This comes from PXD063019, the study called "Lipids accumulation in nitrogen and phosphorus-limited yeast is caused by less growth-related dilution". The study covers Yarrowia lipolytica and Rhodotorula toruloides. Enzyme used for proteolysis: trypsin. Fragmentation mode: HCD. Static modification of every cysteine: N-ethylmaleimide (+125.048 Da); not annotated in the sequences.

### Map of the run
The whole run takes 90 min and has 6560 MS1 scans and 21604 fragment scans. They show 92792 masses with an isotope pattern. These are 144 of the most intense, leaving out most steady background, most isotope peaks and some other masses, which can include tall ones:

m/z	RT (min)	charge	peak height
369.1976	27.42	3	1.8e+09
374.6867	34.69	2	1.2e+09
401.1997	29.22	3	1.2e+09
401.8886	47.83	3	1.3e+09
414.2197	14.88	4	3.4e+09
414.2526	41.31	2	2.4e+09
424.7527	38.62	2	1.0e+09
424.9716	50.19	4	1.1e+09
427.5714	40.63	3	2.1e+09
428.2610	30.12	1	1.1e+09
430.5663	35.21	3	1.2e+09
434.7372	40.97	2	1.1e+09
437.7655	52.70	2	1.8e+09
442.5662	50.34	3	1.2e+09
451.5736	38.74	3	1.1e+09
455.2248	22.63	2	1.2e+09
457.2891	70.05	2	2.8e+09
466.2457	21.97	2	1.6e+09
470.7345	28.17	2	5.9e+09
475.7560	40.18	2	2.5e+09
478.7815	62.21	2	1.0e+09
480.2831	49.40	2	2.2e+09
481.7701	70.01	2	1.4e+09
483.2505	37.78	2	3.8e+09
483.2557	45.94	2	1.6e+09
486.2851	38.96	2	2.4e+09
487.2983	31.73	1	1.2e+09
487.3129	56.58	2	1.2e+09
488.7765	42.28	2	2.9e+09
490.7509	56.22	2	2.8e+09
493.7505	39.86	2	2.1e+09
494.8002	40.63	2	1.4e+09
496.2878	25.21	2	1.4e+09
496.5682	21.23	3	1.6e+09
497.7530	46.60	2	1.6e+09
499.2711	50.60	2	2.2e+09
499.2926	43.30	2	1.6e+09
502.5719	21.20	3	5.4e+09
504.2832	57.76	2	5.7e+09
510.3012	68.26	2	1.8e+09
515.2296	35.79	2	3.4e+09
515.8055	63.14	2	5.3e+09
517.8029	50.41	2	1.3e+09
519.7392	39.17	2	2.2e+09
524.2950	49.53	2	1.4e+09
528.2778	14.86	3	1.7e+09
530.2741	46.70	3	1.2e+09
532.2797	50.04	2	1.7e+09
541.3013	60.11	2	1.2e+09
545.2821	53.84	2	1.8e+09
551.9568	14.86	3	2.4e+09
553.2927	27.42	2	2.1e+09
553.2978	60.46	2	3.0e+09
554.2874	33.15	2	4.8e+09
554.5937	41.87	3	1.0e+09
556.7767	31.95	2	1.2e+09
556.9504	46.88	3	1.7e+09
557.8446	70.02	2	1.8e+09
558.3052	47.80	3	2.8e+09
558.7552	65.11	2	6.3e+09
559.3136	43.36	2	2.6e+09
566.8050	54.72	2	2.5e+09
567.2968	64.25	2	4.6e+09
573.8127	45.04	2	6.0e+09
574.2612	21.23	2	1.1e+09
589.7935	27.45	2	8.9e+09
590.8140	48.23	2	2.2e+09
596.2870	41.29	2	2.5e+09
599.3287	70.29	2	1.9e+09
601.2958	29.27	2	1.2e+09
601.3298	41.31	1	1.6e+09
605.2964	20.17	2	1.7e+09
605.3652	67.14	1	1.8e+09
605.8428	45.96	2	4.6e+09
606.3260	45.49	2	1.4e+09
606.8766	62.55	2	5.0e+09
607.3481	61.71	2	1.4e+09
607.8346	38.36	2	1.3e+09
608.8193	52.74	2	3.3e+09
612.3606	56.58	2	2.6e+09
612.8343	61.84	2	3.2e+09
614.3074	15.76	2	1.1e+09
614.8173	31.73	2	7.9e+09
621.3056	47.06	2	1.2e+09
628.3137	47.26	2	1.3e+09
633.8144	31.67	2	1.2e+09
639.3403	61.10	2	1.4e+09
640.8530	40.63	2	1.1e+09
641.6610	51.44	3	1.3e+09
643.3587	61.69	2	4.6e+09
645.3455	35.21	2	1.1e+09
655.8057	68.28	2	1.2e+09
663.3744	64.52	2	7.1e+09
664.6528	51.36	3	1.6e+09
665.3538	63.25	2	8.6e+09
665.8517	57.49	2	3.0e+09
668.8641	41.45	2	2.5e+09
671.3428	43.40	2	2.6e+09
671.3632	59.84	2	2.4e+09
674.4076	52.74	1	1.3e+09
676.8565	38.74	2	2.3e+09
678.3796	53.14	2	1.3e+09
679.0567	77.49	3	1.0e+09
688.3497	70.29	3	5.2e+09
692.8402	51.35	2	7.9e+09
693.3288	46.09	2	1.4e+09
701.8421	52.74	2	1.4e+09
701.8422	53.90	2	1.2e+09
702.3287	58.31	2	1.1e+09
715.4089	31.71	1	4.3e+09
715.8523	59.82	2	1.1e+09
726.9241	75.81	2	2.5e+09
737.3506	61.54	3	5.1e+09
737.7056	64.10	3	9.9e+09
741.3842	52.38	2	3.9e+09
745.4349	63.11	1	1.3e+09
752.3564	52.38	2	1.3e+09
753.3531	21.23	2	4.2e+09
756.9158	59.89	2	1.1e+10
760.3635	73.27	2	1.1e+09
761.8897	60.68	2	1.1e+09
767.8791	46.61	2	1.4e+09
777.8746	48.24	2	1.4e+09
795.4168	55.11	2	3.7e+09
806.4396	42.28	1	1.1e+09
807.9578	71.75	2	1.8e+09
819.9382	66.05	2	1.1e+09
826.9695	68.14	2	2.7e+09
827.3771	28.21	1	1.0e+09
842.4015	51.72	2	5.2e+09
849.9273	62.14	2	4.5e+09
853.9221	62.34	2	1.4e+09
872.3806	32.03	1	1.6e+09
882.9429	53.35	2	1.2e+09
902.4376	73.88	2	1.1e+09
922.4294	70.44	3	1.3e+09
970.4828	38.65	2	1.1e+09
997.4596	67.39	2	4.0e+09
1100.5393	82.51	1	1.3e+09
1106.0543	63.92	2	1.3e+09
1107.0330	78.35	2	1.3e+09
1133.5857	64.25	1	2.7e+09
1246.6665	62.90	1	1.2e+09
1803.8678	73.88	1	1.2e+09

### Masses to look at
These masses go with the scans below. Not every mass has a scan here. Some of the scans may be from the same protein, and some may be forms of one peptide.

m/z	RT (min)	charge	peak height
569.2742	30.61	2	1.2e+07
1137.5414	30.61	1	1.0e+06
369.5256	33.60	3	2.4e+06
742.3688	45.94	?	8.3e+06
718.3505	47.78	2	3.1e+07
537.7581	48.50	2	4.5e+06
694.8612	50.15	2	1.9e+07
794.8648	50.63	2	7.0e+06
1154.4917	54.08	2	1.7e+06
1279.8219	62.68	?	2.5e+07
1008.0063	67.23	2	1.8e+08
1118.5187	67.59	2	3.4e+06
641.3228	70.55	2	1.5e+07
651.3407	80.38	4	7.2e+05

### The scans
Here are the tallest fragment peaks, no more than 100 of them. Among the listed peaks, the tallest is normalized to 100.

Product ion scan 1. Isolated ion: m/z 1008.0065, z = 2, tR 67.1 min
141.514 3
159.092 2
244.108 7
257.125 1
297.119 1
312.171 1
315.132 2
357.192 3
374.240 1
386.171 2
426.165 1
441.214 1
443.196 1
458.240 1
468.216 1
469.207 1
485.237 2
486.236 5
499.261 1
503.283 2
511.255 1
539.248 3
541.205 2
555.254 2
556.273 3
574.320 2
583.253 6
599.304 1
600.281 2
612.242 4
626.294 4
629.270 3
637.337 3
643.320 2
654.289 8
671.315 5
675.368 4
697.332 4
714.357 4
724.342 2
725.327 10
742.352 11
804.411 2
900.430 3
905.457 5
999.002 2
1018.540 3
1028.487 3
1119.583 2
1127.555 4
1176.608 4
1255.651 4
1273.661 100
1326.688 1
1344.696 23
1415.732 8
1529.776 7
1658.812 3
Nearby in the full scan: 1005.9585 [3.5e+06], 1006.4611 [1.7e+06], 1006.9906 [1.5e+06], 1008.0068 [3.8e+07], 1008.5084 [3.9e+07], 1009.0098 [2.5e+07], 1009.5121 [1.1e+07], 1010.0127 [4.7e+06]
Peaks accounted for: 1273.661 y12; 1344.696 y13; 742.352 b7; 725.327 b7-NH3; 654.289 b6-NH3; 1415.732 y14; 1529.776 y15; 244.108 b2; 583.253 b5-NH3; 671.315 b6; 486.236 b4; 905.457 y8; 1176.608 y11; 1255.651 y12-H2O; 675.368 y6; 714.357 a7; 637.337 y12 2+; 1658.812 y16; 1018.540 y9; 357.192 b3; 999.002 precursor-H2O 2+; 159.092 imm. W; 315.132 int. ENA; 804.411 y7; 574.320 y5; 724.342 b7-H2O; 600.281 b5; 1119.583 y10; 503.283 y4; 643.320 a6; 297.119 int. ENA-H2O; 1326.688 y13-H2O; 257.125 int. NAA; 374.240 y3; 458.240 a4; 599.304 int. PGTLTE
ID: WGIENAAPGTLTETAEQVK (99%)

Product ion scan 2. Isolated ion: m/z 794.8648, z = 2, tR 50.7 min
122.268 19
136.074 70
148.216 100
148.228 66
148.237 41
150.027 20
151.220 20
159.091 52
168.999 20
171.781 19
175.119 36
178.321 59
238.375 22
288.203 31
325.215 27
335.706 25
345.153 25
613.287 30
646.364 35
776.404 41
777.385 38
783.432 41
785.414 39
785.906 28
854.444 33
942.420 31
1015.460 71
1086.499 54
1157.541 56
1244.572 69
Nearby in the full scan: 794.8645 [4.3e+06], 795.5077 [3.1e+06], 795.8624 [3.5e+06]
Peaks accounted for: 1015.460 y9; 136.074 imm. Y; 1244.572 y12; 1157.541 y11; 1086.499 y10; 159.091 imm. W; 175.119 y1; 613.287 y5; 345.153 b3
ID: SAWSAASSDLYTSSR (90%)

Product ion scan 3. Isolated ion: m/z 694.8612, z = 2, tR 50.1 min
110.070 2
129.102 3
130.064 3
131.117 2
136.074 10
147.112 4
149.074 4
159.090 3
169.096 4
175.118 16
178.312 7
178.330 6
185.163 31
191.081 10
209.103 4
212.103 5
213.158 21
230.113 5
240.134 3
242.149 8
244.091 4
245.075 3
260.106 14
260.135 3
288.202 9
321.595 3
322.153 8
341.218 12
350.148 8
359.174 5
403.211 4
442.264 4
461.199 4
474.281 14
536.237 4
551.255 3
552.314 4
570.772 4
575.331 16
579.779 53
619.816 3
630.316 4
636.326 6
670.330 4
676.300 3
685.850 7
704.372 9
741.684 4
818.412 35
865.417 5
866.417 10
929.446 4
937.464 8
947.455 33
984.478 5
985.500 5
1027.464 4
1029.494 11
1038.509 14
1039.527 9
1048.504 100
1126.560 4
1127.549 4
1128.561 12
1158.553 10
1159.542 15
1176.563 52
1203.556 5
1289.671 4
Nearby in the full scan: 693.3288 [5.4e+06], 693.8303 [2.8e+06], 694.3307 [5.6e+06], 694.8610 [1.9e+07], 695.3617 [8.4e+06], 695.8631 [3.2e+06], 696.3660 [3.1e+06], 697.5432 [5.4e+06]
Peaks accounted for: 1048.504 y8; 579.779 y9-H2O 2+; 1176.563 y9; 818.412 y6; 947.455 y7; 185.163 a2; 213.158 b2; 175.118 y1; 575.331 y4; 1159.542 y9-NH3; 474.281 y3; 341.218 b3; 1158.553 y9-H2O; 704.372 y5; 288.202 y2; 242.149 int. LQ; 685.850 precursor-H2O 2+; 636.326 y10-H2O 2+; 230.113 int. QT; 212.103 int. QT-H2O; 244.091 int. EN; 929.446 y7-H2O; 442.264 b4; 159.090 imm. W
ID: VLQTENETWIR (99%)

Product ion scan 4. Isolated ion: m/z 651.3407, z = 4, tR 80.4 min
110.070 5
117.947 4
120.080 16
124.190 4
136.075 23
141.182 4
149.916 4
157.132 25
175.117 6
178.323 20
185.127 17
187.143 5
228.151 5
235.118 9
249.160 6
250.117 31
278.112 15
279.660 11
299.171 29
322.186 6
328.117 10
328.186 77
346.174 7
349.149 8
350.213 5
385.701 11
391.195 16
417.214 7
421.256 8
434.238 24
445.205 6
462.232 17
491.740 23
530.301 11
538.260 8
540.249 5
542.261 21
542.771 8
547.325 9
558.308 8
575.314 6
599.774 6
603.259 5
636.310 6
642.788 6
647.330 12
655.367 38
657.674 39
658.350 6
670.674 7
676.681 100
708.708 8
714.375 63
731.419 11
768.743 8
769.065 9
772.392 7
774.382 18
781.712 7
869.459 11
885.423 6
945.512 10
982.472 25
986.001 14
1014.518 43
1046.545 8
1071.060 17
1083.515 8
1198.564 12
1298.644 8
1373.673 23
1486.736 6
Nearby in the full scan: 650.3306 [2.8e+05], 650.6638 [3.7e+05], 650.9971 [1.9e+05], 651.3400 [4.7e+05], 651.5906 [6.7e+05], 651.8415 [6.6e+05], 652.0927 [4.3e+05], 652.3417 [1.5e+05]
Peaks accounted for: 676.681 y18 3+; 328.186 y5 2+; 714.375 y19 3+; 1014.518 y18 2+; 657.674 y17 3+; 655.367 y5; 250.117 int. NY-CO; 299.171 b3; 982.472 y8; 157.132 a2; 434.238 a4; 136.075 imm. Y; 491.740 y8 2+; 542.261 y9 2+; 774.382 y13 2+; 462.232 b4; 185.127 b2; 1071.060 y19 2+; 120.080 imm. F; 391.195 int. NYL; 278.112 int. NY; 986.001 y17 2+; 279.660 y4 2+; 385.701 y6 2+; 235.118 int. PH; 547.325 a5; 558.308 y4; 349.149 int. ANY; 421.256 y3; 1083.515 y9; 575.314 b5; 445.205 b4-NH3; 175.117 y1; 885.423 y7; 599.774 y10 2+; 322.186 y2; 110.070 imm. H
ID: LANYLGPNLVHLVDTPDDPHVFR (99%)

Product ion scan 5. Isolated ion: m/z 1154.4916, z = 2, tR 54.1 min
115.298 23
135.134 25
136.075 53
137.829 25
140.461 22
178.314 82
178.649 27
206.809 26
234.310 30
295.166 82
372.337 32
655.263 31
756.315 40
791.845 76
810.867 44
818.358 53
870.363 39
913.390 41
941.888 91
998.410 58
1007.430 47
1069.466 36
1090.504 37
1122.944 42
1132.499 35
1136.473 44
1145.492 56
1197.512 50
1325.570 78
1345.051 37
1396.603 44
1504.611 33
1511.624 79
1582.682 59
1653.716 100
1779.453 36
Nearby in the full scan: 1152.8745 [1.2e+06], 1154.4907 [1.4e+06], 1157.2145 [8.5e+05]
Peaks accounted for: 1653.716 b18; 941.888 b21 2+; 295.166 y2; 1511.624 b16; 1325.570 b14; 791.845 b17 2+; 1582.682 b17; 998.410 b11; 1145.492 precursor-H2O 2+; 136.075 imm. Y; 818.358 b18-H2O 2+; 1197.512 b13; 1007.430 b22 2+; 1396.603 b15; 913.390 b20 2+; 756.315 b16 2+; 870.363 b9; 1069.466 b12; 655.263 y6
ID: ATSADDATHGAAQQADAAGDGMYL (99%)

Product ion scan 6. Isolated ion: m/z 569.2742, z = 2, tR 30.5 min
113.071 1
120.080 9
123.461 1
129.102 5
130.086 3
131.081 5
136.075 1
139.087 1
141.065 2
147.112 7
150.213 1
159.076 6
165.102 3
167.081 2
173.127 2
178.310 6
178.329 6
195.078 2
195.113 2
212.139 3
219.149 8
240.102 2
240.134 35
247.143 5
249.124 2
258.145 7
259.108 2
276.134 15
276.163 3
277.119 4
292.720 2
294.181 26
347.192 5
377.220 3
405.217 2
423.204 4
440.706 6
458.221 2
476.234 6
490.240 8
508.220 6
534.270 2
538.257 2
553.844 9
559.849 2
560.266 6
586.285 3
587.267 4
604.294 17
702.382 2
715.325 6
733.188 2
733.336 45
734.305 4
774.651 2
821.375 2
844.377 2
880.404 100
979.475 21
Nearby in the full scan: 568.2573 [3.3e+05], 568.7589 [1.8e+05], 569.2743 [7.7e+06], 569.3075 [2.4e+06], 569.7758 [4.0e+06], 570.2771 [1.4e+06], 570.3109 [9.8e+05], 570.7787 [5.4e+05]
Peaks accounted for: 880.404 y7; 733.336 y6; 240.134 b3-H2O; 979.475 y8; 604.294 y5; 120.080 imm. F; 219.149 int. VF-CO; 490.240 y8 2+; 147.112 y1; 258.145 b3; 560.266 precursor-H2O 2+; 440.706 y7 2+; 715.325 y6-H2O; 476.234 y4; 159.076 b2; 347.192 y3; 129.102 y1-H2O; 131.081 a2; 247.143 int. VF; 587.267 y5-NH3; 277.119 int. FE; 586.285 y5-H2O; 377.220 a4; 130.086 y1-NH3; 844.377 b8-H2O; 405.217 b4; 458.221 y4-H2O; 259.108 int. FE-H2O; 249.124 int. FE-CO; 141.065 b2-H2O
ID: GTVFEQEAEK (99%)

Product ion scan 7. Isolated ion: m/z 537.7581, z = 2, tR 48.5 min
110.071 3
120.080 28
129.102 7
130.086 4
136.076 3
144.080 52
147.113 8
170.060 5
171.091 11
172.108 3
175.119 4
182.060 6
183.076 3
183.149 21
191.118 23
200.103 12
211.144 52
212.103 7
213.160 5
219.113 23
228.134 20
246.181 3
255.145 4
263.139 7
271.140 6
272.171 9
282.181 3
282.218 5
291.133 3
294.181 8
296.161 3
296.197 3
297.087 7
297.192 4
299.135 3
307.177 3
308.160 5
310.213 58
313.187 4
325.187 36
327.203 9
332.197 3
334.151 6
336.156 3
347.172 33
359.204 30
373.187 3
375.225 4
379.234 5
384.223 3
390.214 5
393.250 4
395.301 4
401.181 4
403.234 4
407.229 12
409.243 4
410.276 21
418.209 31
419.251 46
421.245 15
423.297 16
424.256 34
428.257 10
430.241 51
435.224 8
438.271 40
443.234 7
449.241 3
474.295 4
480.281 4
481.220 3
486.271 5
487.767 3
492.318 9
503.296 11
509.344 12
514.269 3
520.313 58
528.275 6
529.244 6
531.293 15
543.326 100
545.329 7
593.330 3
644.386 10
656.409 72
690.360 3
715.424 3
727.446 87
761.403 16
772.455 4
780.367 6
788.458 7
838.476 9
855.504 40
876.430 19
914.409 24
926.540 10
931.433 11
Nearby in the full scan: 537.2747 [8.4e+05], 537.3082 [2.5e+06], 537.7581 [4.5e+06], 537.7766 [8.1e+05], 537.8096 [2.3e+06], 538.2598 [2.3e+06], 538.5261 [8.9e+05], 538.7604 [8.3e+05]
Peaks accounted for: none
ID: unknown

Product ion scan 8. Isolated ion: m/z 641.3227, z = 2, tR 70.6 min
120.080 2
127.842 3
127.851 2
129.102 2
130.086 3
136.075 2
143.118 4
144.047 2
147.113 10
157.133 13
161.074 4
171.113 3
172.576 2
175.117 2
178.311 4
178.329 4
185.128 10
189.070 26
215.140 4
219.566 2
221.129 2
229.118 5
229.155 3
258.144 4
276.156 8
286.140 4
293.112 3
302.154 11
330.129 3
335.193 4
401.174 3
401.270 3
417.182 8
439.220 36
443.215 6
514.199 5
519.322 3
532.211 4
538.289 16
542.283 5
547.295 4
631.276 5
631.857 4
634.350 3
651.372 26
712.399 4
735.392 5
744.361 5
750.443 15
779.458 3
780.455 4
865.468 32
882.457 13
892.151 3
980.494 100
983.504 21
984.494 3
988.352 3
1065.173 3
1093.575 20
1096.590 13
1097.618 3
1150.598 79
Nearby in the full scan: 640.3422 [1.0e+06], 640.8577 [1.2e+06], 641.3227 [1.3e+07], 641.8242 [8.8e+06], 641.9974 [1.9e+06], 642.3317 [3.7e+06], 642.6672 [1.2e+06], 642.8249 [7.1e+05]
Peaks accounted for: 980.494 y8; 1150.598 y10; 439.220 y3; 865.468 y7; 651.372 y5; 189.070 b2; 1093.575 y9; 538.289 y4; 750.443 y6; 302.154 b3; 147.113 y1; 276.156 y2; 417.182 b4; 443.215 int. IDDV; 514.199 b5-H2O; 744.361 b7; 229.118 int. ID; 631.276 b6; 161.074 a2; 143.118 int. GI-CO; 547.295 y9 2+; 258.144 y2-H2O; 532.211 b5; 286.140 int. GID; 330.129 int. DDV; 130.086 y1-NH3; 634.350 y5-NH3; 171.113 int. GI; 293.112 int. YE; 136.075 imm. Y; 129.102 y1-H2O
ID: MGIDDVLVYEK (99%)

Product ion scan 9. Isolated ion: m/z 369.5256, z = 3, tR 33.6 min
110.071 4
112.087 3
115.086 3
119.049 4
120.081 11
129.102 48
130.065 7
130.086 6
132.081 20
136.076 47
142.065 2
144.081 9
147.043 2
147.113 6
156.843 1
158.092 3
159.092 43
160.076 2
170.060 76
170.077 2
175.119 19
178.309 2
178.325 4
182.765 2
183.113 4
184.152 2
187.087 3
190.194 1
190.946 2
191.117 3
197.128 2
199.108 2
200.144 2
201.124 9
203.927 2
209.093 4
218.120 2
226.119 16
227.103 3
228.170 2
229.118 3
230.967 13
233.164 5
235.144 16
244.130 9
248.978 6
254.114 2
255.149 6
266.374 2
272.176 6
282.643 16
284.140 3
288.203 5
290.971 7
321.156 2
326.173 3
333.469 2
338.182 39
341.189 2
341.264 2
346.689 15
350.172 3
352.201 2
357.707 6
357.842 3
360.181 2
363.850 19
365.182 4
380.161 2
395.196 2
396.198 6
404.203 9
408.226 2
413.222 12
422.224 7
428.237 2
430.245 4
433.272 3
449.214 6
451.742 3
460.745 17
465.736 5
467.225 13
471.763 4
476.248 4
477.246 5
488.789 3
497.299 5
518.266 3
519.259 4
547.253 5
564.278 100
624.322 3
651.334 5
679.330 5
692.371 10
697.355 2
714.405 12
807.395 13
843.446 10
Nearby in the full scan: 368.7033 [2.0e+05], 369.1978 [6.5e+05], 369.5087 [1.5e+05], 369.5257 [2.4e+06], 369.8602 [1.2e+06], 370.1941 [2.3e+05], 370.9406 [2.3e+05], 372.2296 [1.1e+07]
Peaks accounted for: 564.278 y4; 136.076 imm. Y; 159.092 imm. W; 338.182 y2; 175.119 y1; 363.850 precursor-NH3 3+; 460.745 y7 2+; 282.643 y4 2+; 346.689 y5 2+; 467.225 y3; 807.395 y6; 692.371 y5; 244.130 int. DK; 404.203 y6 2+; 201.124 int. LD-CO; 272.176 a2; 449.214 y3-H2O; 547.253 y4-NH3; 209.093 int. PE-H2O; 229.118 int. LD; 158.092 y1-NH3; 451.742 y7-H2O 2+; 112.087 imm. R-NH3; 227.103 int. PE; 395.196 y6-H2O 2+; 199.108 int. PE-CO; 321.156 y2-NH3
ID: WLDKPEYR (99%)

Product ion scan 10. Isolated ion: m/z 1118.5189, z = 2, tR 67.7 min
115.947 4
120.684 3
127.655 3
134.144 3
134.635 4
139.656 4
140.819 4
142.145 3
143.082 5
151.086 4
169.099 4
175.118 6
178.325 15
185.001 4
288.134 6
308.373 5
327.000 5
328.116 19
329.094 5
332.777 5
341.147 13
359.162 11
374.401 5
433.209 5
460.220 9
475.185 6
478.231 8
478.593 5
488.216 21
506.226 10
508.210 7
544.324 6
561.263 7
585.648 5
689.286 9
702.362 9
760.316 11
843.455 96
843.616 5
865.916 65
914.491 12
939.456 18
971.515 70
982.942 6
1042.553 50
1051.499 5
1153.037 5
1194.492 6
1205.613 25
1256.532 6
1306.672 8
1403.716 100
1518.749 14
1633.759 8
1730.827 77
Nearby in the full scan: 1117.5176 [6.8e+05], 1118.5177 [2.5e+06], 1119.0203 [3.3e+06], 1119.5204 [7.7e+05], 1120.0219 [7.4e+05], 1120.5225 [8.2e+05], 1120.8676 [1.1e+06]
Peaks accounted for: 1403.716 y14; 843.455 y8; 1730.827 y17; 971.515 y10; 865.916 y17 2+; 1042.553 y11; 1205.613 y12; 488.216 b5-H2O; 328.116 int. PDD; 939.456 y18 2+; 1518.749 y15; 341.147 b4-H2O; 914.491 y9; 359.162 b4; 506.226 b5; 702.362 y14 2+; 1633.759 y16; 1306.672 y13; 478.231 a5; 544.324 y5; 1194.492 b11; 175.118 y1; 475.185 int. FPDD; 433.209 int. PTYA; 143.082 b2; 169.099 int. AP
ID: AAESFPDDPTYAGAPAMNALAR (99%)

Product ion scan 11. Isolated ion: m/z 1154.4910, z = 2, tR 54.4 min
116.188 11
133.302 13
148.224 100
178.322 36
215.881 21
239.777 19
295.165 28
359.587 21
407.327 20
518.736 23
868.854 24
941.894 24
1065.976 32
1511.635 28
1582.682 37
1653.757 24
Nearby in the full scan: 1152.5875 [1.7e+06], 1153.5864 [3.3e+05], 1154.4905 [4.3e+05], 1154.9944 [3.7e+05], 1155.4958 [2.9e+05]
Same precursor as scan 5 and at about the same time. The peaks in common include scan 5's b16, b17, b21 2+ and y2.
Peaks accounted for: 1582.682 b17; 1511.635 b16; 295.165 y2; 941.894 b21 2+
ID: ATSADDATHGAAQQADAAGDGMYL (60%)

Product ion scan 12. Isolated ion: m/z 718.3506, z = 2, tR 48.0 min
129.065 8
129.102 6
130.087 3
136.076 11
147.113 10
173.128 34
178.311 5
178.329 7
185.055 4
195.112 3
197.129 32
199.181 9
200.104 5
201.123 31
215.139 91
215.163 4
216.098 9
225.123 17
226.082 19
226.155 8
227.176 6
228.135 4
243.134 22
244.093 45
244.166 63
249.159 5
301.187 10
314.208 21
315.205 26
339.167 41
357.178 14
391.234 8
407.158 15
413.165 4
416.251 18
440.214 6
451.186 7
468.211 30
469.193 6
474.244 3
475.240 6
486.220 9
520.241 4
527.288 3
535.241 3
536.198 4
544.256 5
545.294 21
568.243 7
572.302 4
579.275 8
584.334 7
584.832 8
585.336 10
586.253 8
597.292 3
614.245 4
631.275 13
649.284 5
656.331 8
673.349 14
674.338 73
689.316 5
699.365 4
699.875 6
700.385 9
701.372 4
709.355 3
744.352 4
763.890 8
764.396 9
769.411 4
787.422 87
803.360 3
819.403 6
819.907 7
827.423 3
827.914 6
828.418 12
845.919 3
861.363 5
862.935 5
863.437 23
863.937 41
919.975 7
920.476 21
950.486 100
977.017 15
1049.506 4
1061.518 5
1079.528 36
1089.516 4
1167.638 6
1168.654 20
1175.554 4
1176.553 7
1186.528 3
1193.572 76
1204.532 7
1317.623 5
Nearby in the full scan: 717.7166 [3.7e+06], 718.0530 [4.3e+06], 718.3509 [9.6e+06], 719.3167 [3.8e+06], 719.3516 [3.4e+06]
Peaks accounted for: 950.486 y8; 215.139 a2; 787.422 y7; 1193.572 y10; 674.338 y6; 244.166 y2; 244.093 int. NE; 339.167 b3-H2O; 1079.528 y9; 468.211 b4-H2O; 315.205 y3; 243.134 b2; 545.294 y5; 226.082 int. NE-H2O; 416.251 y4; 225.123 b2-H2O; 407.158 int. NEY; 357.178 b3; 631.275 b5-H2O; 136.076 imm. Y; 147.113 y1; 216.098 int. NE-CO; 486.220 b4; 226.155 y2-H2O; 656.331 y6-H2O; 1176.553 y10-NH3; 129.102 y1-H2O; 469.193 b4-NH3; 1061.518 y9-H2O; 649.284 b5; 228.135 int. IN; 1175.554 y10-H2O; 744.352 b6-H2O; 520.241 int. INEY; 769.411 y7-H2O; 527.288 y5-H2O; 130.087 y1-NH3; 535.241 int. EYIE; 597.292 y10 2+
ID: EINEYIEETAPK (99%)

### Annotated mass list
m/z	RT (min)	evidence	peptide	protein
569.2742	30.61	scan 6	GTVFEQEAEK	THO complex subunit 1 transcription elongation factor-domain containing protein (A0A0K3CKD5)
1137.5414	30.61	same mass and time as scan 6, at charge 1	GTVFEQEAEK	THO complex subunit 1 transcription elongation factor-domain containing protein (A0A0K3CKD5)
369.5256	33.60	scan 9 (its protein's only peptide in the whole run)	WLDKPEYR	BY PROTMAP: gi|647402938|emb|CDR49126.1| RHTO0S23e01178g1_1 [Rhodosporidium toruloides] (A0A0K3C6B6) (rests on one peptide)
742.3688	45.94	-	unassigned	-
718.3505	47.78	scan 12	EINEYIEETAPK	RHTO0S11e04676g1_1 (A0A061B8S2)
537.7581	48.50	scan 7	unassigned	-
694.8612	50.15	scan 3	VLQTENETWIR	THO complex subunit 1 transcription elongation factor-domain containing protein (A0A0K3CKD5)
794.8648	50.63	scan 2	SAWSAASSDLYTSSR	Amino acid transporter (A0A0K3CLZ8)
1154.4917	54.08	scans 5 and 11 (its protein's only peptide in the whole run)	ATSADDATHGAAQQADAAGDGMYL	Uncharacterized protein (A0A0K3CMB8) (rests on one peptide)
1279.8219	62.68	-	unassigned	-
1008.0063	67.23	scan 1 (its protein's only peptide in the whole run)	WGIENAAPGTLTETAEQVK	RHTO0S03e03642g1_1 (A0A061ARX0) (rests on one peptide)
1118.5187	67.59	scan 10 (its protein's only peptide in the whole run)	AAESFPDDPTYAGAPAMNALAR	Proteophosphoglycan ppg4 (A0A2T0A476) (rests on one peptide)
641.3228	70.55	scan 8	MGIDDVLVYEK	RHTO0S11e04676g1_1 (A0A061B8S2)
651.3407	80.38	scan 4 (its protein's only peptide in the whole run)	LANYLGPNLVHLVDTPDDPHVFR	60S ribosome subunit biogenesis protein NIP7 (A0A061ATT5) (rests on one peptide)

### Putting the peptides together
- Scans 3 and 6: 2 peptides of THO complex subunit 1 transcription elongation factor-domain containing protein (FGENESH: predicted gene_10.96, A0A0K3CKD5). These scans cover residues 214-223 and 410-420 of its 727 residues.
- Scans 8 and 12: 2 peptides of RHTO0S11e04676g1_1 (RHTO0S_11e04676g, A0A061B8S2). These scans cover residues 50-60 and 289-300 of its 539 residues.